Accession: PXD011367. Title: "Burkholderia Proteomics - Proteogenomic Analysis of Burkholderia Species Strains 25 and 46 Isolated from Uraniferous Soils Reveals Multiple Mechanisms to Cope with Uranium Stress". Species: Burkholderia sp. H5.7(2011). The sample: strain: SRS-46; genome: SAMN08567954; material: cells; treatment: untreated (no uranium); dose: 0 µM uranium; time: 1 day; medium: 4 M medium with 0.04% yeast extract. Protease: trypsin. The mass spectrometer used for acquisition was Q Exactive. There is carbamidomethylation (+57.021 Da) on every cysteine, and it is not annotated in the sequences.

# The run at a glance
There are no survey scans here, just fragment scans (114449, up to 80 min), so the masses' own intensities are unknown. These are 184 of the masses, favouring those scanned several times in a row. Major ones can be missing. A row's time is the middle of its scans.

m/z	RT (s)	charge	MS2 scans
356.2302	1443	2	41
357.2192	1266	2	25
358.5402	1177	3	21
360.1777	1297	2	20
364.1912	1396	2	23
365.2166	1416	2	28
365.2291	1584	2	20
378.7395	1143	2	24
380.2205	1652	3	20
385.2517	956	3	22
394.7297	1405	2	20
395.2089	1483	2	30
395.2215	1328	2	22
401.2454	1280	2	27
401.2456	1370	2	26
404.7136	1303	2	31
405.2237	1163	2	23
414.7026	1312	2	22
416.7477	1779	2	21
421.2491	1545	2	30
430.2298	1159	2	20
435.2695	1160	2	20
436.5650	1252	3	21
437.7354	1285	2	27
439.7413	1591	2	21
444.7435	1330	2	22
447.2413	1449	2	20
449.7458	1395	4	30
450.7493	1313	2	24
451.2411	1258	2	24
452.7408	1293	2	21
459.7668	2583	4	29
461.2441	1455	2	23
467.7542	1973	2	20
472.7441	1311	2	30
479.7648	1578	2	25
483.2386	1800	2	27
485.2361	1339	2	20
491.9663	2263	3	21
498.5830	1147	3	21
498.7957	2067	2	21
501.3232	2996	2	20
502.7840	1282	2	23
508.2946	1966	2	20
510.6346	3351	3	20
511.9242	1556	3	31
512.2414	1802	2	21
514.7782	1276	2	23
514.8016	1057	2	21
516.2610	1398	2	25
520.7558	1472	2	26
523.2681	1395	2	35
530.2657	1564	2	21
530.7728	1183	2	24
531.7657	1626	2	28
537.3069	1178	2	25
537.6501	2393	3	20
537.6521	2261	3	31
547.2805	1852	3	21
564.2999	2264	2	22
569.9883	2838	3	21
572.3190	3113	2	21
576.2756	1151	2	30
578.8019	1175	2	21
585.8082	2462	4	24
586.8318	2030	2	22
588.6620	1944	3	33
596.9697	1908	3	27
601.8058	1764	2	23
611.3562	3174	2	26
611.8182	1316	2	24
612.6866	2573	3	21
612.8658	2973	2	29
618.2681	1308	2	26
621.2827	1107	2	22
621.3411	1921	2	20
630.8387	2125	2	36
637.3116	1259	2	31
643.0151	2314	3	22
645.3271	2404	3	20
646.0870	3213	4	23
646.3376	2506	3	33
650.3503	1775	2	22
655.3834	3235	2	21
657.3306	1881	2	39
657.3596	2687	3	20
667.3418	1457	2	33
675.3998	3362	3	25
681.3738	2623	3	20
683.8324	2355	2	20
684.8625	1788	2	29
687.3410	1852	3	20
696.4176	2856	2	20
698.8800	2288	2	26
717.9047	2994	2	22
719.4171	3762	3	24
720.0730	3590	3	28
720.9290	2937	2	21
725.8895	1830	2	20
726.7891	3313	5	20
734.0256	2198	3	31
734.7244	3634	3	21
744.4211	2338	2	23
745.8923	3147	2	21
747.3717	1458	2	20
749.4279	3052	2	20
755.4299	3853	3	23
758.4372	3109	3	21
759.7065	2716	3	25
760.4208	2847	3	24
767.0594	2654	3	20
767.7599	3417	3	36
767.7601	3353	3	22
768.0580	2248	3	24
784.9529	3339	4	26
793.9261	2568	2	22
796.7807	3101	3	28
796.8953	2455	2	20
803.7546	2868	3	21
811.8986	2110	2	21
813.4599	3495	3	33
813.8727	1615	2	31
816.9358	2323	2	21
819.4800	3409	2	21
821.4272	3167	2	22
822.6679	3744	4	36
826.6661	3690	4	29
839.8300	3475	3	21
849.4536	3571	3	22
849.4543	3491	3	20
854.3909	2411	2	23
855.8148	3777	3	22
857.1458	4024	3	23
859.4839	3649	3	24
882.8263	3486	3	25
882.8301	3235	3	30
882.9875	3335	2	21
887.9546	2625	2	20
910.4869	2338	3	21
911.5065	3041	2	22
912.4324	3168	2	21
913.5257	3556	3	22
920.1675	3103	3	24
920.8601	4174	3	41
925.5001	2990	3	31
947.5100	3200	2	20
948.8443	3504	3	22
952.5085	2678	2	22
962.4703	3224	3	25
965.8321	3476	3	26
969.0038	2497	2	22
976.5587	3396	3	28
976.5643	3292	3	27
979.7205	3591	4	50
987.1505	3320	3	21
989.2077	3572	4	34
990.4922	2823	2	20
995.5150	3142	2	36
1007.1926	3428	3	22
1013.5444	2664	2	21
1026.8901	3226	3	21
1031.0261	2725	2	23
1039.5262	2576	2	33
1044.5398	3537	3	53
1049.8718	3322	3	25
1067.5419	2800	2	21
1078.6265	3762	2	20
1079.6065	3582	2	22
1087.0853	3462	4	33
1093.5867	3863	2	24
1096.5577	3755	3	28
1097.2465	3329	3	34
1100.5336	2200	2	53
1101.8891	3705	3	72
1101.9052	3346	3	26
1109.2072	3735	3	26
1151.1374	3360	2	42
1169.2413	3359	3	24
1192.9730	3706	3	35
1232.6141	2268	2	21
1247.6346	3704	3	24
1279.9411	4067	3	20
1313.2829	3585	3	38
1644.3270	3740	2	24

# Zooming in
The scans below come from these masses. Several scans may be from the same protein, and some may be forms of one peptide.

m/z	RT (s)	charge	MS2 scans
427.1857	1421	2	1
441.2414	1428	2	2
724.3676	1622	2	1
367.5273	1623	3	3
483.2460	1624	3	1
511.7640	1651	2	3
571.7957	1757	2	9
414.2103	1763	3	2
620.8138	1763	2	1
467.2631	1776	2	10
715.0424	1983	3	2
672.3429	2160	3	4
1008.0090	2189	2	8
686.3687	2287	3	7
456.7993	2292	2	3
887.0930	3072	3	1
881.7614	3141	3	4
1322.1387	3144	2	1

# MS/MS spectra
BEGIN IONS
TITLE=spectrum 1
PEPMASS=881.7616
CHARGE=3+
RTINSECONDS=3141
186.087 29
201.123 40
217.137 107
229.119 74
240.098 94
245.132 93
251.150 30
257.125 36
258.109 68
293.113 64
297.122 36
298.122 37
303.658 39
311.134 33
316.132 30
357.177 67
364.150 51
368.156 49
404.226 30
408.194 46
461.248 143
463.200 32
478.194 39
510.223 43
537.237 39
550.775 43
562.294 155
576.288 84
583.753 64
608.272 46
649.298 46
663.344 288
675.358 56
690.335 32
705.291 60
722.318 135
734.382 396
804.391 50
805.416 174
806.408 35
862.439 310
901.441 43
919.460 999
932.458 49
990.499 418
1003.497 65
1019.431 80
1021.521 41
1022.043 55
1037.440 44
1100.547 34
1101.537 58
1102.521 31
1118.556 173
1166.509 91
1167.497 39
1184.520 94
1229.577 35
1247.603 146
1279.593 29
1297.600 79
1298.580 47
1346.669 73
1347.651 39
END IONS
Sequence: LMYEANPMSFIVEQAGGAATTGTQR
ID confidence: 0.99
Alternative assignments: none
Peaks accounted for:
| m/z | ion |
|---|---|
| 404.226 | y3 |
| 461.248 | y4 |
| 562.294 | y5 |
| 663.344 | y6 |
| 734.382 | y7 |
| 805.416 | y8 |
| 862.439 | y9 |
| 919.460 | y10 |
| 990.499 | y11 |
| 1118.556 | y12 |
| 1247.603 | y13 |
| 1346.669 | y14 |
| 245.132 | b2 |
| 408.194 | b3 |
| 537.237 | b4 |
| 608.272 | b5 |
| 722.318 | b6 |
| 1037.440 | b9 |
| 1184.520 | b10 |
| 1297.600 | b11 |
| 1100.547 | y12-H2O |
| 1101.537 | y12-NH3 |
| 550.775 | y12-H2O^2 |
| 705.291 | b6-NH3 |
| 1019.431 | b9-H2O |
| 1166.509 | b10-H2O |
| 1167.497 | b10-NH3 |
| 1279.593 | b11-H2O |
| 217.137 | a2 |
| 186.087 | internal AN |
| 201.123 | internal VE-CO |
| 229.119 | internal VE |
| 240.098 | internal EQ-H2O |
| 257.125 | internal QAG |
| 258.109 | internal EQ |
| 293.113 | internal YE |
| 298.122 | internal PMS-H2O |
| 316.132 | internal PMS |
| 357.177 | internal VEQ |
| 364.150 | internal YEA |
| 463.200 | internal PMSF |
| 478.194 | internal YEAN |
| 576.288 | internal PMSFI |
| 675.358 | internal PMSFIV |

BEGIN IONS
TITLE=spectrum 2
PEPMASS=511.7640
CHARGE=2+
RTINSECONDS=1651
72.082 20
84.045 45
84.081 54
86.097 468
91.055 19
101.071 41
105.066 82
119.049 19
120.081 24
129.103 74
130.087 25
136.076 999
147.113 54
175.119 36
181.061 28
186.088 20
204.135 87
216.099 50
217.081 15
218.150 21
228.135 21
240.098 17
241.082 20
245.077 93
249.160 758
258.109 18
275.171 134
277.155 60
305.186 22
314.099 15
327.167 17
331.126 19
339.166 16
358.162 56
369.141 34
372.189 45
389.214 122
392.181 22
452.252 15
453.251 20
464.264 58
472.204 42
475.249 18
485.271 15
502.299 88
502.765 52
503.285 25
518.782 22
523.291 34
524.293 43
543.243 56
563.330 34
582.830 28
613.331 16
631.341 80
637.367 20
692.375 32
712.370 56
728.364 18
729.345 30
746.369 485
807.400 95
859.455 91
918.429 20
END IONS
Sequence: YIDELNAGK
ID confidence: 0.99
Alternative assignments: none
Peaks accounted for:
| m/z | ion |
|---|---|
| 147.113 | y1 |
| 204.135 | y2 |
| 275.171 | y3 |
| 389.214 | y4 |
| 502.299 | y5 |
| 631.341 | y6 |
| 746.369 | y7 |
| 859.455 | y8 |
| 277.155 | b2 |
| 392.181 | b3 |
| 129.103 | y1-H2O |
| 130.087 | y1-NH3 |
| 372.189 | y4-NH3 |
| 485.271 | y5-NH3 |
| 613.331 | y6-H2O |
| 728.364 | y7-H2O |
| 729.345 | y7-NH3 |
| 249.160 | a2 |
| 186.088 | internal NA |
| 217.081 | internal DE-CO |
| 228.135 | internal LN |
| 245.077 | internal DE |
| 358.162 | internal IDE |
| 472.204 | internal DELN |
| 84.045 | imm. E-H2O |
| 84.081 | imm. K-NH3 |
| 86.097 | imm. L/I |
| 136.076 | imm. Y |

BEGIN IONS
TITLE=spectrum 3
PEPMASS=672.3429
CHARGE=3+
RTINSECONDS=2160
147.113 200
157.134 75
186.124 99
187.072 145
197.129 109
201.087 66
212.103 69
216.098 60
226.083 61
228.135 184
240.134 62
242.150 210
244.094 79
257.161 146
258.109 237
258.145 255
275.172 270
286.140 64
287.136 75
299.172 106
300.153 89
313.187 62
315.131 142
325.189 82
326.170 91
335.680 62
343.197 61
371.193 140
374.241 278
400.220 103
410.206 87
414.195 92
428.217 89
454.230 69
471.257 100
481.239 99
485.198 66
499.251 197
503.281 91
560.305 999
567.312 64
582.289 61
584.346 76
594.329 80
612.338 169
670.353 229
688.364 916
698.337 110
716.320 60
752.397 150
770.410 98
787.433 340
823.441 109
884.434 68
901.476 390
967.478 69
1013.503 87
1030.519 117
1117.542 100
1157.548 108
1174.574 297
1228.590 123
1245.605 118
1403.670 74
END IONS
Sequence: GALGEALGTAGSENVQGEVQK
ID confidence: 0.99
Alternative assignments: none
Peaks accounted for:
| m/z | ion |
|---|---|
| 147.113 | y1 |
| 275.172 | y2 |
| 374.241 | y3 |
| 503.281 | y4 |
| 560.305 | y5 |
| 688.364 | y6 |
| 787.433 | y7 |
| 901.476 | y8 |
| 1030.519 | y9 |
| 1117.542 | y10 |
| 1174.574 | y11 |
| 1245.605 | y12 |
| 1403.670 | y14 |
| 242.150 | b3 |
| 299.172 | b4 |
| 428.217 | b5 |
| 499.251 | b6 |
| 612.338 | b7 |
| 770.410 | b9 |
| 1228.590 | b14 |
| 257.161 | y2-H2O |
| 258.145 | y2-NH3 |
| 670.353 | y6-H2O |
| 335.680 | y6-H2O^2 |
| 1013.503 | y9-NH3 |
| 1157.548 | y11-NH3 |
| 410.206 | b5-H2O |
| 481.239 | b6-H2O |
| 594.329 | b7-H2O |
| 752.397 | b9-H2O |
| 823.441 | b10-H2O |
| 967.478 | b12-H2O |
| 400.220 | a5 |
| 471.257 | a6 |
| 187.072 | internal GE |
| 201.087 | internal EA |
| 216.098 | internal AGS |
| 226.083 | internal EN-H2O |
| 228.135 | internal VQ |
| 244.094 | internal EN |
| 258.109 | internal GEA |
| 286.140 | internal GEV |
| 287.136 | internal GTAG |
| 315.131 | internal QGE |
| 343.197 | internal ALGT |
| 371.193 | internal ALGE |

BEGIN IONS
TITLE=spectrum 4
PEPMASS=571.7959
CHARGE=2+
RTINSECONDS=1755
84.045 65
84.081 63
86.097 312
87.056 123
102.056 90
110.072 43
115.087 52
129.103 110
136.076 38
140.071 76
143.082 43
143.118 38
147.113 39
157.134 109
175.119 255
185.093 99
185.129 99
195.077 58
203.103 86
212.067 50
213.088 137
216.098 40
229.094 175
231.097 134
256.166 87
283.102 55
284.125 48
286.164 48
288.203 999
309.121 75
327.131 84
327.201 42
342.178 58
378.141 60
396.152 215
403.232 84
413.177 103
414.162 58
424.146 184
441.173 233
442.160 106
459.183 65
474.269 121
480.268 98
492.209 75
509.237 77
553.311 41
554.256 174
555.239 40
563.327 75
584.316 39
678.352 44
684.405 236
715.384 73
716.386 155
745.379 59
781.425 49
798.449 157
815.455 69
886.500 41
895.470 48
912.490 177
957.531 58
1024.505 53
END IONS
Sequence: ETNNLPADLR
ID confidence: 0.99
Alternative assignments: none
Peaks accounted for:
| m/z | ion |
|---|---|
| 175.119 | y1 |
| 288.203 | y2 |
| 403.232 | y3 |
| 474.269 | y4 |
| 286.164 | y5^2 |
| 684.405 | y6 |
| 798.449 | y7 |
| 912.490 | y8 |
| 231.097 | b2 |
| 459.183 | b4 |
| 553.311 | y5-H2O |
| 781.425 | y7-NH3 |
| 895.470 | y8-NH3 |
| 213.088 | b2-H2O |
| 327.131 | b3-H2O |
| 441.173 | b4-H2O |
| 442.160 | b4-NH3 |
| 554.256 | b5-H2O |
| 555.239 | b5-NH3 |
| 102.056 | a1 |
| 203.103 | a2 |
| 216.098 | internal TN |
| 229.094 | internal NN |
| 284.125 | internal PAD |
| 342.178 | internal NNL |
| 84.045 | imm. E-H2O |
| 86.097 | imm. L/I |
| 87.056 | imm. N |

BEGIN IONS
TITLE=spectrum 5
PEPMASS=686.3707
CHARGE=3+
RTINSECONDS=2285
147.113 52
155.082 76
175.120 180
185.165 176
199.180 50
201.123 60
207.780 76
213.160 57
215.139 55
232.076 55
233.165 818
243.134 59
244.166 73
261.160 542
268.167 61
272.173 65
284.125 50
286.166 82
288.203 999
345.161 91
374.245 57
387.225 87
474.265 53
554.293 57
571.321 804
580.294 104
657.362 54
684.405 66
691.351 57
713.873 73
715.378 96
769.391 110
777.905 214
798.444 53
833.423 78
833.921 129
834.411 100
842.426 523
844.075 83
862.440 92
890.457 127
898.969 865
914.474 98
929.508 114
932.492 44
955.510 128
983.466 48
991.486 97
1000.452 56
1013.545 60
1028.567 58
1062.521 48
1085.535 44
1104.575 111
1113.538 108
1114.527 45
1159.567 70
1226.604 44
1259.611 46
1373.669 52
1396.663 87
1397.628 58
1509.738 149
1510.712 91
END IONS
Compared with scan 4, this peptide measures about 914.51 Da heavier. Recurring here: that scan's y1, y2, y4, y5^2, y6 and y7.
Sequence: FLIEQQRETNNLPADLR
ID confidence: 0.99
Alternative assignments: none
Peaks accounted for:
| m/z | ion |
|---|---|
| 175.120 | y1 |
| 288.203 | y2 |
| 474.265 | y4 |
| 571.321 | y5 |
| 286.166 | y5^2 |
| 684.405 | y6 |
| 798.444 | y7 |
| 1013.545 | y9 |
| 713.873 | y12^2 |
| 777.905 | y13^2 |
| 842.426 | y14^2 |
| 898.969 | y15^2 |
| 955.510 | y16^2 |
| 261.160 | b2 |
| 374.245 | b3 |
| 554.293 | y5-NH3 |
| 769.391 | y13-NH3^2 |
| 833.423 | y14-H2O^2 |
| 833.921 | y14-NH3^2 |
| 890.457 | y15-NH3^2 |
| 233.165 | a2 |
| 215.139 | internal IE-CO |
| 243.134 | internal IE |
| 284.125 | internal PAD |

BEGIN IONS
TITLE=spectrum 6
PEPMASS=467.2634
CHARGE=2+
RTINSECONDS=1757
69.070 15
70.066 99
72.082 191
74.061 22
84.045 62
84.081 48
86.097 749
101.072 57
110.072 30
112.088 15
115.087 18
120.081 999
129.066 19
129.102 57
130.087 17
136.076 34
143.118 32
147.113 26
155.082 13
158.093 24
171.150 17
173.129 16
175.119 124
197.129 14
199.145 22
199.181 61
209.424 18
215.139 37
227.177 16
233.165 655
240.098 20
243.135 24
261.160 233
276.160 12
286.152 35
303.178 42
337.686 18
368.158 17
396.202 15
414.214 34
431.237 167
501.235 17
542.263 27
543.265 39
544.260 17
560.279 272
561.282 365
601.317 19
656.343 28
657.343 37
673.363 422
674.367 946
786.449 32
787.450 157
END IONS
Sequence: FLIEQQR
ID confidence: 0.99
Alternative assignments: none
Peaks accounted for:
| m/z | ion |
|---|---|
| 175.119 | y1 |
| 303.178 | y2 |
| 431.237 | y3 |
| 560.279 | y4 |
| 673.363 | y5 |
| 786.449 | y6 |
| 261.160 | b2 |
| 158.093 | y1-NH3 |
| 286.152 | y2-NH3 |
| 414.214 | y3-NH3 |
| 542.263 | y4-H2O |
| 656.343 | y5-NH3 |
| 233.165 | a2 |
| 199.181 | internal LI-CO |
| 215.139 | internal IE-CO |
| 227.177 | internal LI |
| 243.135 | internal IE |
| 84.045 | imm. E-H2O |
| 86.097 | imm. L/I |
| 101.072 | imm. Q |
| 112.088 | imm. R-NH3 |
| 120.081 | imm. F |

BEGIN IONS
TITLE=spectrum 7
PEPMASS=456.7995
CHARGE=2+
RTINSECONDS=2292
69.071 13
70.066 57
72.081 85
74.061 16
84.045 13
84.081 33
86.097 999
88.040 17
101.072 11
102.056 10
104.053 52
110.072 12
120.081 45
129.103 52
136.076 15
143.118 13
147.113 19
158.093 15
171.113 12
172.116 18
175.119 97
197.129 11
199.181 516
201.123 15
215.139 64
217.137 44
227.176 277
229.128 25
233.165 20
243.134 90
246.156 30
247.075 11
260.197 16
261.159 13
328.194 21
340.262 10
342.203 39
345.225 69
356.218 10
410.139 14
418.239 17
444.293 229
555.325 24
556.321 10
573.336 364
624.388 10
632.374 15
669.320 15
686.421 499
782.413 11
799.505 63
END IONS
Sequence: LLIEVVAR
ID confidence: 0.99
Alternative assignments: none
Peaks accounted for:
| m/z | ion |
|---|---|
| 175.119 | y1 |
| 246.156 | y2 |
| 345.225 | y3 |
| 444.293 | y4 |
| 573.336 | y5 |
| 686.421 | y6 |
| 799.505 | y7 |
| 227.176 | b2 |
| 340.262 | b3 |
| 158.093 | y1-NH3 |
| 229.128 | y2-NH3 |
| 555.325 | y5-H2O |
| 199.181 | a2 |
| 143.118 | internal VA-CO |
| 171.113 | internal VA |
| 215.139 | internal IE-CO |
| 243.134 | internal IE |
| 342.203 | internal IEV |
| 356.218 | internal LIE |
| 72.081 | imm. V |
| 84.045 | imm. E-H2O |
| 86.097 | imm. L/I |
| 102.056 | imm. E |

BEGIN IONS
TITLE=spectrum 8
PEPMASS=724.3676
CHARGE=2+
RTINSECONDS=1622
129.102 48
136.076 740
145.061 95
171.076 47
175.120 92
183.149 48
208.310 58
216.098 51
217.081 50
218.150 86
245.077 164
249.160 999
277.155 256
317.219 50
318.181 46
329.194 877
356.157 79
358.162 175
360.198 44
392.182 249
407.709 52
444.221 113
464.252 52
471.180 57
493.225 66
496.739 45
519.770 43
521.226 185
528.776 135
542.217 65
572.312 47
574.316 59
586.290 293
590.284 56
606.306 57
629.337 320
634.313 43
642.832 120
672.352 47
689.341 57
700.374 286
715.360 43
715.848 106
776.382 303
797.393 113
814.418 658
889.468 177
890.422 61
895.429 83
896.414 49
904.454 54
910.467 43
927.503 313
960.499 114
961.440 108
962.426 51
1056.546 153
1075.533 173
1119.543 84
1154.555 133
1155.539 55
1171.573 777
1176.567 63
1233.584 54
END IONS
Compared with scan 2, the neutral mass is about 425.21 Da heavier. Shared peaks include scan 2's b2 and b3. Shifted by that mass: that scan's y1 to 572.312 (y5 here), y2 to 629.337 (y6 here), y3 to 700.374 (y7 here), y4 to 814.418 (y8 here), y5 to 927.503 (y9 here).
Sequence: YIDELNAGKDGPR
ID confidence: 0.99
Alternative assignments: none
Peaks accounted for:
| m/z | ion |
|---|---|
| 175.120 | y1 |
| 329.194 | y3 |
| 444.221 | y4 |
| 572.312 | y5 |
| 629.337 | y6 |
| 700.374 | y7 |
| 814.418 | y8 |
| 407.709 | y8^2 |
| 927.503 | y9 |
| 464.252 | y9^2 |
| 1056.546 | y10 |
| 528.776 | y10^2 |
| 1171.573 | y11 |
| 586.290 | y11^2 |
| 642.832 | y12^2 |
| 277.155 | b2 |
| 392.182 | b3 |
| 521.226 | b4 |
| 634.313 | b5 |
| 1119.543 | b10 |
| 797.393 | y8-NH3 |
| 910.467 | y9-NH3 |
| 519.770 | y10-H2O^2 |
| 1154.555 | y11-NH3 |
| 249.160 | a2 |
| 715.360 | precursor-H2O^2 |
| 715.848 | precursor-NH3^2 |
| 217.081 | internal DE-CO |
| 245.077 | internal DE |
| 358.162 | internal IDE |
| 136.076 | imm. Y |
Probably mixed in: SGAGTDALSDEQVAK/2 at m/z 724.85, with b2 145.061, b3 216.098, y2 218.150, y3 317.219, y5 574.316, y7 776.382, y8 889.468, y9 960.499, y10 1075.533

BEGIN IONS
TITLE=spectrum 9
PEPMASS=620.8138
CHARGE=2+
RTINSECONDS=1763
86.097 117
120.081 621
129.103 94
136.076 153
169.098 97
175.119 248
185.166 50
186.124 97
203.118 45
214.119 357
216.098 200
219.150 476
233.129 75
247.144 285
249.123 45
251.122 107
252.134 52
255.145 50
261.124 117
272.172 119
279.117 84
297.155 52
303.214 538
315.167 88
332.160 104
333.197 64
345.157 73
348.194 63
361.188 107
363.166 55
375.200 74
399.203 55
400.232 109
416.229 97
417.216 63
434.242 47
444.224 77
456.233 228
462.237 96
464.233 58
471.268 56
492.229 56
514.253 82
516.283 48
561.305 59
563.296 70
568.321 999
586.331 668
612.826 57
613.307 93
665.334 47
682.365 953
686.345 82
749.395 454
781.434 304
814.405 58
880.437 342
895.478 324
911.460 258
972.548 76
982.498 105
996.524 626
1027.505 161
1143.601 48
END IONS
Sequence: GGVFMYPADKR
ID confidence: 0.99
Alternative assignments: none
Peaks accounted for:
| m/z | ion |
|---|---|
| 175.119 | y1 |
| 303.214 | y2 |
| 586.331 | y5 |
| 749.395 | y6 |
| 375.200 | y6^2 |
| 880.437 | y7 |
| 1027.505 | y8 |
| 514.253 | y8^2 |
| 214.119 | b3 |
| 361.188 | b4 |
| 492.229 | b5 |
| 400.232 | y3-H2O |
| 471.268 | y4-H2O |
| 568.321 | y5-H2O |
| 186.124 | a3 |
| 464.233 | a5 |
| 169.098 | internal PA |
| 219.150 | internal VF-CO |
| 233.129 | internal YP-CO |
| 247.144 | internal VF |
| 251.122 | internal FM-CO |
| 261.124 | internal YP |
| 279.117 | internal FM |
| 315.167 | internal ADK |
| 332.160 | internal YPA |
| 120.081 | imm. F |
| 136.076 | imm. Y |

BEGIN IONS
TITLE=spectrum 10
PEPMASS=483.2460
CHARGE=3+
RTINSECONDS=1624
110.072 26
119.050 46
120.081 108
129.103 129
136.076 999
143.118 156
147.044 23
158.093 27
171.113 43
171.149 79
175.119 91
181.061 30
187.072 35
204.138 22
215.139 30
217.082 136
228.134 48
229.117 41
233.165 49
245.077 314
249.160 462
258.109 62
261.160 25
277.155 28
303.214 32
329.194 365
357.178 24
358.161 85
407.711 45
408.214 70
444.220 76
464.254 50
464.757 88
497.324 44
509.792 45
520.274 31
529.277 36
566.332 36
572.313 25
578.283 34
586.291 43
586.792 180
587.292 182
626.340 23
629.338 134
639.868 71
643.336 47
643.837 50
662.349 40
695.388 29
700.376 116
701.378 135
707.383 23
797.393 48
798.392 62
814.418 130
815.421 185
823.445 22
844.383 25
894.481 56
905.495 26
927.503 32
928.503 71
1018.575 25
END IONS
The same neutral mass as scan 8, in a different charge state and at about the same time. Recurring here: that scan's y5, y6, y7, y8, y8^2, y9, y9^2 and y11^2.
Sequence: YIDELNAGKDGPR
ID confidence: 0.99
Alternative assignments: none
Peaks accounted for:
| m/z | ion |
|---|---|
| 175.119 | y1 |
| 329.194 | y3 |
| 444.220 | y4 |
| 572.313 | y5 |
| 629.338 | y6 |
| 700.376 | y7 |
| 814.418 | y8 |
| 407.711 | y8^2 |
| 927.503 | y9 |
| 464.254 | y9^2 |
| 586.291 | y11^2 |
| 277.155 | b2 |
| 158.093 | y1-NH3 |
| 797.393 | y8-NH3 |
| 249.160 | a2 |
| 217.082 | internal DE-CO |
| 228.134 | internal LN |
| 229.117 | internal ID |
| 245.077 | internal DE |
| 357.178 | internal ELN |
| 358.161 | internal IDE |
| 136.076 | imm. Y |

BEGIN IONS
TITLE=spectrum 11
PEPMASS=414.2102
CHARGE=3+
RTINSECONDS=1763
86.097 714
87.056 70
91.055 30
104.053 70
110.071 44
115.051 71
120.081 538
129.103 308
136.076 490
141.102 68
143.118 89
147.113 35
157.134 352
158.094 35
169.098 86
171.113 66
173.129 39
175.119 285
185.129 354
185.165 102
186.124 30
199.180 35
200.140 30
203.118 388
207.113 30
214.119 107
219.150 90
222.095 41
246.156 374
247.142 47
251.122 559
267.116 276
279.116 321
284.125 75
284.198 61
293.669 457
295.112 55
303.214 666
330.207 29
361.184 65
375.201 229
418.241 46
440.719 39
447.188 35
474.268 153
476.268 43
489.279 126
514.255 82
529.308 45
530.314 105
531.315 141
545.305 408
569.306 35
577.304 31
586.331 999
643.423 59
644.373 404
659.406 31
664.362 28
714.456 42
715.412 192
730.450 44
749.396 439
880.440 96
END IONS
The same neutral mass as scan 9, at another charge and at about the same time. Recurring here: that scan's b4, y1, y2, y5, y6, y6^2, y7 and y8^2.
Sequence: GGVFMYPADKR
ID confidence: 0.99
Alternative assignments: none
Peaks accounted for:
| m/z | ion |
|---|---|
| 175.119 | y1 |
| 303.214 | y2 |
| 418.241 | y3 |
| 489.279 | y4 |
| 586.331 | y5 |
| 293.669 | y5^2 |
| 749.396 | y6 |
| 375.201 | y6^2 |
| 880.440 | y7 |
| 440.719 | y7^2 |
| 514.255 | y8^2 |
| 115.051 | b2 |
| 214.119 | b3 |
| 361.184 | b4 |
| 158.094 | y1-NH3 |
| 569.306 | y5-NH3 |
| 87.056 | a2 |
| 186.124 | a3 |
| 141.102 | internal PA-CO |
| 169.098 | internal PA |
| 219.150 | internal VF-CO |
| 247.142 | internal VF |
| 251.122 | internal FM-CO |
| 267.116 | internal MY-CO |
| 279.116 | internal FM |
| 284.125 | internal PAD |
| 295.112 | internal MY |
| 447.188 | internal YPAD |
| 104.053 | imm. M |
| 120.081 | imm. F |
| 136.076 | imm. Y |

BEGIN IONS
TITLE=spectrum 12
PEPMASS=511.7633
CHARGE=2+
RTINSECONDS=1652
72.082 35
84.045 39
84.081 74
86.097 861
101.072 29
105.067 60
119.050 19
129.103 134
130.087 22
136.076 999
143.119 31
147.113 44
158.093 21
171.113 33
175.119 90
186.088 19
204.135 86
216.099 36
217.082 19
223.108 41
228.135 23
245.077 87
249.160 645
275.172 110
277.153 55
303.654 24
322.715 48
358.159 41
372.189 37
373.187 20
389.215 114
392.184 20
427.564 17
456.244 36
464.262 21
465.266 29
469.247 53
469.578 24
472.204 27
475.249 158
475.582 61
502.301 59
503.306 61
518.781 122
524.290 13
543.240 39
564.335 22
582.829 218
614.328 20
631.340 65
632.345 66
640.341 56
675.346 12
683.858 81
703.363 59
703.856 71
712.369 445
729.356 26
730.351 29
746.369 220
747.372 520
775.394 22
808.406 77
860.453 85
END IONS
The same precursor as scan 2 and at about the same time. The peaks in common include that scan's b3, y1, y2, y3, y4, y5, y6 and y7.
Sequence: YIDELNAGK
ID confidence: 0.99
Alternative assignments: none
Peaks accounted for:
| m/z | ion |
|---|---|
| 147.113 | y1 |
| 204.135 | y2 |
| 275.172 | y3 |
| 389.215 | y4 |
| 502.301 | y5 |
| 631.340 | y6 |
| 746.369 | y7 |
| 277.153 | b2 |
| 392.184 | b3 |
| 129.103 | y1-H2O |
| 130.087 | y1-NH3 |
| 372.189 | y4-NH3 |
| 249.160 | a2 |
| 158.093 | internal NA-CO |
| 186.088 | internal NA |
| 217.082 | internal DE-CO |
| 228.135 | internal LN |
| 245.077 | internal DE |
| 358.159 | internal IDE |
| 472.204 | internal DELN |
| 84.045 | imm. E-H2O |
| 84.081 | imm. K-NH3 |
| 86.097 | imm. L/I |
| 136.076 | imm. Y |

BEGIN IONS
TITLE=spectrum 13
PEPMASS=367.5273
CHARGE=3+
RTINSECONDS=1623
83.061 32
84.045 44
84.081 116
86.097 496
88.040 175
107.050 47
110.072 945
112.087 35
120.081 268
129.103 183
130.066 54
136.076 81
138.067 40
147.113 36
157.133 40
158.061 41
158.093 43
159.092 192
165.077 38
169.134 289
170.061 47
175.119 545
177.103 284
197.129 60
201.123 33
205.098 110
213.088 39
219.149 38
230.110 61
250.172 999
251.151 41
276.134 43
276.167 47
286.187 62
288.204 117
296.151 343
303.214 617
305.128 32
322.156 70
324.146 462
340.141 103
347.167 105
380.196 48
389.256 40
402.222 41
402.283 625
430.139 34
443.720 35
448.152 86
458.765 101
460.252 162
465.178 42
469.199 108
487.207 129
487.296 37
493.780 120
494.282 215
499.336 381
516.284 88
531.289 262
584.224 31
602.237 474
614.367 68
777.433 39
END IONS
Sequence: HWYDPVKR
ID confidence: 0.99
Alternative assignments: none
Peaks accounted for:
| m/z | ion |
|---|---|
| 175.119 | y1 |
| 303.214 | y2 |
| 402.283 | y3 |
| 499.336 | y4 |
| 250.172 | y4^2 |
| 614.367 | y5 |
| 777.433 | y6 |
| 324.146 | b2 |
| 487.207 | b3 |
| 602.237 | b4 |
| 158.093 | y1-NH3 |
| 286.187 | y2-NH3 |
| 469.199 | b3-H2O |
| 584.224 | b4-H2O |
| 296.151 | a2 |
| 169.134 | internal PV-CO |
| 197.129 | internal PV |
| 213.088 | internal DP |
| 465.178 | internal WYD |
| 84.081 | imm. K-NH3 |
| 88.040 | imm. D |
| 110.072 | imm. H |
| 112.087 | imm. R-NH3 |
| 136.076 | imm. Y |
| 159.092 | imm. W |

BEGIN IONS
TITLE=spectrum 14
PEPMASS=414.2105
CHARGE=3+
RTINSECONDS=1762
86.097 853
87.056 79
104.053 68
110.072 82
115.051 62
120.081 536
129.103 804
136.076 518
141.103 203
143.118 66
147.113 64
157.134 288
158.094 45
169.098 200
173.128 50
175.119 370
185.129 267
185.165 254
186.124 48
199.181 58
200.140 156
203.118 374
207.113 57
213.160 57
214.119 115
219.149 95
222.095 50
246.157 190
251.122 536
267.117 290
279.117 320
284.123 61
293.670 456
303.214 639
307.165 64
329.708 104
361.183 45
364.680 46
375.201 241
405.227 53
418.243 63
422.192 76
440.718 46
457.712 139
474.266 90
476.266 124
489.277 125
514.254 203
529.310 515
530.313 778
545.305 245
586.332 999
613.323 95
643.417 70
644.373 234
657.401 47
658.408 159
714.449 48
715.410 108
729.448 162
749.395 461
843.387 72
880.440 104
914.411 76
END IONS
Same precursor as scan 11 and at about the same time. Shared peaks include that scan's y4, y5, y5^2, y6, y6^2, y7, y7^2 and y8^2.
Sequence: GGVFMYPADKR
ID confidence: 0.99
Alternative assignments: none
Peaks accounted for:
| m/z | ion |
|---|---|
| 175.119 | y1 |
| 303.214 | y2 |
| 418.243 | y3 |
| 489.277 | y4 |
| 586.332 | y5 |
| 293.670 | y5^2 |
| 749.395 | y6 |
| 375.201 | y6^2 |
| 880.440 | y7 |
| 440.718 | y7^2 |
| 514.254 | y8^2 |
| 115.051 | b2 |
| 214.119 | b3 |
| 361.183 | b4 |
| 158.094 | y1-NH3 |
| 87.056 | a2 |
| 186.124 | a3 |
| 284.123 | internal PAD |
| 104.053 | imm. M |
| 120.081 | imm. F |
| 136.076 | imm. Y |

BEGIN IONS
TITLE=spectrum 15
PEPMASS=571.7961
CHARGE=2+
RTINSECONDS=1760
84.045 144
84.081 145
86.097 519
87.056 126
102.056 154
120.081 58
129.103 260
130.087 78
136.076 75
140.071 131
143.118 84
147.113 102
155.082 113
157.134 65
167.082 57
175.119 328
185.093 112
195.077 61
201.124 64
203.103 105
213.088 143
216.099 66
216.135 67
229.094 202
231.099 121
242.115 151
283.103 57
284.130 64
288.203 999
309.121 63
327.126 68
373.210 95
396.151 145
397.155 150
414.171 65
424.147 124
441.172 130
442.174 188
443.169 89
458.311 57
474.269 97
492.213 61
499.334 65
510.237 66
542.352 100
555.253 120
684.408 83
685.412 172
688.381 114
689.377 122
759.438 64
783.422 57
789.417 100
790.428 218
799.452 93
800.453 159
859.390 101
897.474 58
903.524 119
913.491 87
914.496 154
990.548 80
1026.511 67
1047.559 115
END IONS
The same precursor as scan 4 and at about the same time. Shared peaks include that scan's b2, y1, y2, y4 and y6.
Sequence: ETNNLPADLR
ID confidence: 0.99
Alternative assignments: none
Peaks accounted for:
| m/z | ion |
|---|---|
| 175.119 | y1 |
| 288.203 | y2 |
| 474.269 | y4 |
| 684.408 | y6 |
| 231.099 | b2 |
| 213.088 | b2-H2O |
| 441.172 | b4-H2O |
| 102.056 | a1 |
| 203.103 | a2 |
| 84.045 | imm. E-H2O |
| 86.097 | imm. L/I |
| 87.056 | imm. N |

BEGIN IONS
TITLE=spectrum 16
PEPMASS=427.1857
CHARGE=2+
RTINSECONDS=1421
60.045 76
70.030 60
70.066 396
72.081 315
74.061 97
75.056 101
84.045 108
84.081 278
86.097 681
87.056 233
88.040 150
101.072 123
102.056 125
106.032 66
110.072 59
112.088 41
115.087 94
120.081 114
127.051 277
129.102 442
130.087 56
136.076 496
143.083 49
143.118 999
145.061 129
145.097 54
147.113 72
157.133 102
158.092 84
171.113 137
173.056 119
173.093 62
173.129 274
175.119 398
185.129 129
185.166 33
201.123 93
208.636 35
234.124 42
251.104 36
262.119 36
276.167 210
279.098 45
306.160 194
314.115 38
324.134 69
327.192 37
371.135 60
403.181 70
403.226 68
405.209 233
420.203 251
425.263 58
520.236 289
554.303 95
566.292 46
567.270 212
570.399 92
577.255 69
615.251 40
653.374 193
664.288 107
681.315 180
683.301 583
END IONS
Sequence: GDNFNMR
ID confidence: 0.99
Alternative assignments: none
Peaks accounted for:
| m/z | ion |
|---|---|
| 175.119 | y1 |
| 306.160 | y2 |
| 420.203 | y3 |
| 567.270 | y4 |
| 681.315 | y5 |
| 173.056 | b2 |
| 158.092 | y1-NH3 |
| 403.181 | y3-NH3 |
| 664.288 | y5-NH3 |
| 145.061 | a2 |
| 87.056 | imm. N |
| 88.040 | imm. D |
| 112.088 | imm. R-NH3 |
| 120.081 | imm. F |

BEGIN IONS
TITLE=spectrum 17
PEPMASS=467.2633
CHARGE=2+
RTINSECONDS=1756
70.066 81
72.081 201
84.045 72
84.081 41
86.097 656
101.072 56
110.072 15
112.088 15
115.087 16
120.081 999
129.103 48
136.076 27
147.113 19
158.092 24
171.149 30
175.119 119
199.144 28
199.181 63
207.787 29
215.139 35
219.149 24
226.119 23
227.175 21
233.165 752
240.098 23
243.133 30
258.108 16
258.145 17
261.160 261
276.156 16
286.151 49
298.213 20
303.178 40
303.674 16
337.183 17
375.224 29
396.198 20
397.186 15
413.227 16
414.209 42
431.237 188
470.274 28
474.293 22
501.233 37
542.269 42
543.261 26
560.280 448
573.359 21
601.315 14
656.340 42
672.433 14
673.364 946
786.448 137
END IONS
Same precursor as scan 6 and at about the same time. Shared peaks include that scan's b2, y1, y2, y3, y4, y5 and y6.
Sequence: FLIEQQR
ID confidence: 0.99
Alternative assignments: none
Peaks accounted for:
| m/z | ion |
|---|---|
| 175.119 | y1 |
| 303.178 | y2 |
| 431.237 | y3 |
| 560.280 | y4 |
| 673.364 | y5 |
| 337.183 | y5^2 |
| 786.448 | y6 |
| 261.160 | b2 |
| 158.092 | y1-NH3 |
| 286.151 | y2-NH3 |
| 413.227 | y3-H2O |
| 414.209 | y3-NH3 |
| 542.269 | y4-H2O |
| 656.340 | y5-NH3 |
| 233.165 | a2 |
| 199.181 | internal LI-CO |
| 215.139 | internal IE-CO |
| 227.175 | internal LI |
| 240.098 | internal EQ-H2O |
| 243.133 | internal IE |
| 258.108 | internal EQ |
| 84.045 | imm. E-H2O |
| 86.097 | imm. L/I |
| 101.072 | imm. Q |
| 112.088 | imm. R-NH3 |
| 120.081 | imm. F |
Probably mixed in: DKAADVQVVVVEK/3 at m/z 467.27, with y1 147.113, y2 276.156, y3 375.224, y4 474.293, b5 501.233, y5 573.359, y6 672.433

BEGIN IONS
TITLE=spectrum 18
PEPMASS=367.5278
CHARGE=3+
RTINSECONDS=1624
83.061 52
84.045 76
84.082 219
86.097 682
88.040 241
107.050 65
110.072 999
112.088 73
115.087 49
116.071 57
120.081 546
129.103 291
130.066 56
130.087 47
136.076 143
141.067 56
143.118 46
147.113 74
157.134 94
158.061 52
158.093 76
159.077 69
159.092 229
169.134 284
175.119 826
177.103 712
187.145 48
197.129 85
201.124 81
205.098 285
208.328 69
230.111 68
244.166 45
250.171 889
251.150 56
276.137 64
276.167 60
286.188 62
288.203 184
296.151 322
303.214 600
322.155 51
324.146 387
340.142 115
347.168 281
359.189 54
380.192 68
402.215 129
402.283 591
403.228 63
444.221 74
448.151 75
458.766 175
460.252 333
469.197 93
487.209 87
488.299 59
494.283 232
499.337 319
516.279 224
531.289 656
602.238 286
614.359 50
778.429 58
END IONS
The same precursor as scan 13 and at about the same time. Recurring here: that scan's b3, b4, y1, y2, y3, y4, y4^2 and y5.
Sequence: HWYDPVKR
ID confidence: 0.99
Alternative assignments: none
Peaks accounted for:
| m/z | ion |
|---|---|
| 175.119 | y1 |
| 303.214 | y2 |
| 402.283 | y3 |
| 499.337 | y4 |
| 250.171 | y4^2 |
| 614.359 | y5 |
| 324.146 | b2 |
| 487.209 | b3 |
| 602.238 | b4 |
| 158.093 | y1-NH3 |
| 286.188 | y2-NH3 |
| 469.197 | b3-H2O |
| 296.151 | a2 |
| 169.134 | internal PV-CO |
| 197.129 | internal PV |
| 84.082 | imm. K-NH3 |
| 88.040 | imm. D |
| 110.072 | imm. H |
| 112.088 | imm. R-NH3 |
| 136.076 | imm. Y |
| 159.092 | imm. W |

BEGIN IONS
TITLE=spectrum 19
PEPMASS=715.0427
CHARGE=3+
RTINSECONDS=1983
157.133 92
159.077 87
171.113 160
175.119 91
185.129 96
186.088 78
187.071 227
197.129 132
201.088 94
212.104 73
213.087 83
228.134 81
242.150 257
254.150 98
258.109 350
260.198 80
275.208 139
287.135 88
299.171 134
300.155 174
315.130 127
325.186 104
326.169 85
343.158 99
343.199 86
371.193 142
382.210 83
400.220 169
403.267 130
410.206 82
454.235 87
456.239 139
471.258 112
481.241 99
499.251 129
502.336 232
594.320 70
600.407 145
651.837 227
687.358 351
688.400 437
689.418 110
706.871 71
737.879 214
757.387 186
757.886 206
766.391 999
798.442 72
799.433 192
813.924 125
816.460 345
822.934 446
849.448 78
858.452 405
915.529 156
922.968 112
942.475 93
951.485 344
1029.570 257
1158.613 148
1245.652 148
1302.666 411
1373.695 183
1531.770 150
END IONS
Relative to scan 3, this peptide measures about 128.10 Da heavier. The peaks in common include that scan's b3, b4 and b6. Moved by the same mass: that scan's y1 to 275.208 (y2 here), y2 to 403.267 (y3 here), y3 to 502.336 (y4 here), y5 to 688.400 (y6 here), y6 to 816.460 (y7 here).
Sequence: GALGEALGTAGSENVQGEVQKK
ID confidence: 0.99
Alternative assignments: none
Peaks accounted for:
| m/z | ion |
|---|---|
| 275.208 | y2 |
| 403.267 | y3 |
| 502.336 | y4 |
| 688.400 | y6 |
| 816.460 | y7 |
| 915.529 | y8 |
| 1029.570 | y9 |
| 1158.613 | y10 |
| 1245.652 | y11 |
| 1302.666 | y12 |
| 651.837 | y12^2 |
| 1373.695 | y13 |
| 687.358 | y13^2 |
| 737.879 | y14^2 |
| 1531.770 | y15 |
| 766.391 | y15^2 |
| 822.934 | y16^2 |
| 858.452 | y17^2 |
| 922.968 | y18^2 |
| 951.485 | y19^2 |
| 242.150 | b3 |
| 299.171 | b4 |
| 499.251 | b6 |
| 798.442 | y7-H2O |
| 799.433 | y7-NH3 |
| 400.220 | y7-NH3^2 |
| 757.387 | y15-H2O^2 |
| 813.924 | y16-H2O^2 |
| 849.448 | y17-H2O^2 |
| 942.475 | y19-H2O^2 |
| 410.206 | b5-H2O |
| 481.241 | b6-H2O |
| 594.320 | b7-H2O |
| 471.258 | a6 |
| 157.133 | internal AL-CO |
| 159.077 | internal GT |
| 171.113 | internal LG |
| 185.129 | internal AL |
| 186.088 | internal QG |
| 187.071 | internal GE |
| 201.088 | internal EA |
| 228.134 | internal VQ |
| 258.109 | internal GEA |
| 287.135 | internal GTAG |
| 300.155 | internal LGE |
| 315.130 | internal QGE |
| 343.199 | internal ALGT |
| 371.193 | internal ALGE |
| 757.886 | y15-H2O^2 M+1 |

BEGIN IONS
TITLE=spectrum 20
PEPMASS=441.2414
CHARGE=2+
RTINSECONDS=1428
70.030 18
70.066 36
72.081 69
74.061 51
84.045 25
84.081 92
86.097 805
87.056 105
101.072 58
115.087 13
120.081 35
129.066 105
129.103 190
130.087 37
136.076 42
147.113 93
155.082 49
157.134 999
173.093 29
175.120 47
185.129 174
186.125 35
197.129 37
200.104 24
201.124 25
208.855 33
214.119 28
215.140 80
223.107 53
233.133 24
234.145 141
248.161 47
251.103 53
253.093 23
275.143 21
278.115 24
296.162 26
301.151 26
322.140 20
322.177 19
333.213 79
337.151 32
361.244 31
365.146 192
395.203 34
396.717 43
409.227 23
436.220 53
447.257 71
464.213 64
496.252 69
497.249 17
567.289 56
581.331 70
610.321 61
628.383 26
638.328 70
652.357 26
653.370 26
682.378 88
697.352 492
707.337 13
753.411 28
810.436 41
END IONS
Sequence: AISYNVSK
ID confidence: 0.99
Alternative assignments: none
Peaks accounted for:
| m/z | ion |
|---|---|
| 147.113 | y1 |
| 234.145 | y2 |
| 333.213 | y3 |
| 447.257 | y4 |
| 610.321 | y5 |
| 697.352 | y6 |
| 810.436 | y7 |
| 185.129 | b2 |
| 129.103 | y1-H2O |
| 130.087 | y1-NH3 |
| 396.717 | y7-H2O^2 |
| 157.134 | a2 |
| 186.125 | internal NV-CO |
| 201.124 | internal IS |
| 214.119 | internal NV |
| 223.107 | internal SY-CO |
| 251.103 | internal SY |
| 278.115 | internal YN |
| 301.151 | internal NVS |
| 365.146 | internal SYN |
| 464.213 | internal SYNV |
| 72.081 | imm. V |
| 84.081 | imm. K-NH3 |
| 86.097 | imm. L/I |
| 87.056 | imm. N |
| 136.076 | imm. Y |

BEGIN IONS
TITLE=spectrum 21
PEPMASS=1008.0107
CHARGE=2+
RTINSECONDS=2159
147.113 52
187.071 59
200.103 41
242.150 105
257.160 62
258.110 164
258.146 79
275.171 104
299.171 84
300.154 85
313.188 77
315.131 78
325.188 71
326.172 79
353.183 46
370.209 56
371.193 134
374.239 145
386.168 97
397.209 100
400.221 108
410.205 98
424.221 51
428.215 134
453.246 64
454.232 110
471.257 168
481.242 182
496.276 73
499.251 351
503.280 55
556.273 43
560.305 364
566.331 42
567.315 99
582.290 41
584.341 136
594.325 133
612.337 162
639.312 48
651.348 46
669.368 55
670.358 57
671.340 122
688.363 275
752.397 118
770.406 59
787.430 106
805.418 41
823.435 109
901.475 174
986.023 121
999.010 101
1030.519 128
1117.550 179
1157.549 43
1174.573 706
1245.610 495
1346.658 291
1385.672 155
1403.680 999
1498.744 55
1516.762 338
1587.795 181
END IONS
Same neutral mass as scan 3, in a different charge state and at about the same time. Recurring here: scan 3's y6, y7, y8, y9, y10, y11, y12 and y14.
Sequence: GALGEALGTAGSENVQGEVQK
ID confidence: 0.99
Alternative assignments: none
Peaks accounted for:
| m/z | ion |
|---|---|
| 147.113 | y1 |
| 275.171 | y2 |
| 374.239 | y3 |
| 503.280 | y4 |
| 560.305 | y5 |
| 688.363 | y6 |
| 787.430 | y7 |
| 901.475 | y8 |
| 1030.519 | y9 |
| 1117.550 | y10 |
| 1174.573 | y11 |
| 1245.610 | y12 |
| 1346.658 | y13 |
| 1403.680 | y14 |
| 1516.762 | y15 |
| 1587.795 | y16 |
| 242.150 | b3 |
| 299.171 | b4 |
| 428.215 | b5 |
| 499.251 | b6 |
| 612.337 | b7 |
| 770.406 | b9 |
| 257.160 | y2-H2O |
| 258.146 | y2-NH3 |
| 670.358 | y6-H2O |
| 671.340 | y6-NH3 |
| 1157.549 | y11-NH3 |
| 1385.672 | y14-H2O |
| 1498.744 | y15-H2O |
| 410.205 | b5-H2O |
| 481.242 | b6-H2O |
| 594.325 | b7-H2O |
| 651.348 | b8-H2O |
| 752.397 | b9-H2O |
| 823.435 | b10-H2O |
| 400.221 | a5 |
| 471.257 | a6 |
| 584.341 | a7 |
| 999.010 | precursor-H2O^2 |
| 187.071 | internal GE |
| 258.110 | internal GEA |
| 300.154 | internal LGE |
| 315.131 | internal QGE |
| 371.193 | internal ALGE |

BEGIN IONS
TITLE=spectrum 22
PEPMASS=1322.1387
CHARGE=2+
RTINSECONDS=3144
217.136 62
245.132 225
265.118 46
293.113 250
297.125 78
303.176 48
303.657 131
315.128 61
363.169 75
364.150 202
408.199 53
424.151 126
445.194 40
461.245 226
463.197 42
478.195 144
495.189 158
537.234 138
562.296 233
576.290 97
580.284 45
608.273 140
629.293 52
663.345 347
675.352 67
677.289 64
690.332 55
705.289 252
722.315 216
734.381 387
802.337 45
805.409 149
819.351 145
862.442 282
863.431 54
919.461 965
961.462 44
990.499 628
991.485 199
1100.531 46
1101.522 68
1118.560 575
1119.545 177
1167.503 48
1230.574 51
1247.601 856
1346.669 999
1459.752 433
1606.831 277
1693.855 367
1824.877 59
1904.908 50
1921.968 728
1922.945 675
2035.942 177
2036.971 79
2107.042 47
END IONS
The same neutral mass as scan 1, at another charge and at about the same time. Recurring here: that scan's y7, y8, y9, y10, y11, y12, y13 and y14.
Sequence: LMYEANPMSFIVEQAGGAATTGTQR
ID confidence: 0.99
Alternative assignments: none
Peaks accounted for:
| m/z | ion |
|---|---|
| 303.176 | y2 |
| 461.245 | y4 |
| 562.296 | y5 |
| 663.345 | y6 |
| 734.381 | y7 |
| 805.409 | y8 |
| 862.442 | y9 |
| 919.461 | y10 |
| 990.499 | y11 |
| 1118.560 | y12 |
| 1247.601 | y13 |
| 1346.669 | y14 |
| 1459.752 | y15 |
| 1606.831 | y16 |
| 1693.855 | y17 |
| 1824.877 | y18 |
| 1921.968 | y19 |
| 961.462 | y19^2 |
| 2107.042 | y21 |
| 245.132 | b2 |
| 408.199 | b3 |
| 537.234 | b4 |
| 608.273 | b5 |
| 722.315 | b6 |
| 1100.531 | y12-H2O |
| 1101.522 | y12-NH3 |
| 1230.574 | y13-NH3 |
| 1904.908 | y19-NH3 |
| 705.289 | b6-NH3 |
| 802.337 | b7-NH3 |
| 1167.503 | b10-NH3 |
| 217.136 | a2 |
| 580.284 | a5 |
| 265.118 | internal YE-CO |
| 293.113 | internal YE |
| 315.128 | internal EAN |
| 364.150 | internal YEA |
| 478.195 | internal YEAN |
| 495.189 | internal MYEA |
| 576.290 | internal PMSFI |
| 675.352 | internal PMSFIV |

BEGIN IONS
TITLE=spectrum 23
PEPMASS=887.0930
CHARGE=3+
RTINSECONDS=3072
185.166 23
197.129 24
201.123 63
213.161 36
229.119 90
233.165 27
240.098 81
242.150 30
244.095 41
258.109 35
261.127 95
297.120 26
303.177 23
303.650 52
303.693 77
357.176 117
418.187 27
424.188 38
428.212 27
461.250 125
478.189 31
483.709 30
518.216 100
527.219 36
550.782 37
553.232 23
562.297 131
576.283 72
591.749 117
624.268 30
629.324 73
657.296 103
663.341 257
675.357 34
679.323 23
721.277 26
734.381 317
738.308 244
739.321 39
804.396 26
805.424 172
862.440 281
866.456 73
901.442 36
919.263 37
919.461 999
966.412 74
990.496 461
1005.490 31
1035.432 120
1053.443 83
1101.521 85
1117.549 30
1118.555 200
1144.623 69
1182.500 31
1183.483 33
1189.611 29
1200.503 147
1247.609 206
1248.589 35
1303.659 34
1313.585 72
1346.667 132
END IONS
Against scan 1, the neutral mass is about 15.99 Da heavier. Recurring here: that scan's y7, y8, y9, y10, y11, y12, y13 and y14. Moved by the same mass: that scan's b2 to 261.127, b3 to 424.188, b4 to 553.232, b5 to 624.268, b6 to 738.308.
Sequence: LM(+15.99)YEANPMSFIVEQAGGAATTGTQR
ID confidence: 0.99
Alternative assignments: none
Peaks accounted for:
| m/z | ion |
|---|---|
| 303.177 | y2 |
| 461.250 | y4 |
| 562.297 | y5 |
| 663.341 | y6 |
| 734.381 | y7 |
| 805.424 | y8 |
| 862.440 | y9 |
| 919.461 | y10 |
| 990.496 | y11 |
| 1118.555 | y12 |
| 1247.609 | y13 |
| 1346.667 | y14 |
| 261.127 | b2 |
| 424.188 | b3 |
| 553.232 | b4 |
| 624.268 | b5 |
| 738.308 | b6 |
| 966.412 | b8 |
| 1053.443 | b9 |
| 1200.503 | b10 |
| 1313.585 | b11 |
| 901.442 | y10-H2O |
| 1101.521 | y12-NH3 |
| 550.782 | y12-H2O^2 |
| 197.129 | b2-CH4SO |
| 721.277 | b6-NH3 |
| 1035.432 | b9-H2O |
| 1182.500 | b10-H2O |
| 1183.483 | b10-NH3 |
| 185.166 | internal IV-CO |
| 201.123 | internal VE-CO |
| 213.161 | internal IV |
| 229.119 | internal VE |
| 240.098 | internal EQ-H2O |
| 258.109 | internal EQ |
| 357.176 | internal VEQ |
| 428.212 | internal VEQA |
| 576.283 | internal PMSFI |
| 675.357 | internal PMSFIV |

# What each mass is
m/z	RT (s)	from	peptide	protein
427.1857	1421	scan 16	GDNFNMR	fbp
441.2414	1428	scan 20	AISYNVSK	a variant or close relative of fbp
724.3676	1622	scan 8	YIDELNAGKDGPR	fbp
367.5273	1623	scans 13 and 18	HWYDPVKR	fbp
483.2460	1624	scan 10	YIDELNAGKDGPR	fbp
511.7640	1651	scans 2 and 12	YIDELNAGK	fbp
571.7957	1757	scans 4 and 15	ETNNLPADLR	fbp
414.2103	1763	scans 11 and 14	GGVFMYPADKR	a variant or close relative of fbp
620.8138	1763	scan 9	GGVFMYPADKR	a variant or close relative of fbp
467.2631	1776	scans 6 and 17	FLIEQQR	fbp
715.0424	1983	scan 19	GALGEALGTAGSENVQGEVQKK	fbp
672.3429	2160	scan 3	GALGEALGTAGSENVQGEVQK	fbp
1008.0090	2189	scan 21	GALGEALGTAGSENVQGEVQK	fbp
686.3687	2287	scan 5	FLIEQQRETNNLPADLR	fbp
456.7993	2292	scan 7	LLIEVVAR	fbp
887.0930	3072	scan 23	LM(+15.99)YEANPMSFIVEQAGGAATTGTQR	fbp
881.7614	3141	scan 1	LMYEANPMSFIVEQAGGAATTGTQR	fbp
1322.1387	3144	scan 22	LMYEANPMSFIVEQAGGAATTGTQR	fbp

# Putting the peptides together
- Scans 1, 2, 3, 4, 5, 6, 7, 8, 9, 10, 11, 12, 13, 14, 15, 16, 17, 18, 19, 20, 21, 22 and 23: 13 peptides of Fructose-1,6-bisphosphatase class 1 (fbp, A0AB74DCR4, Burkholderia ubonensis) or of its close relatives.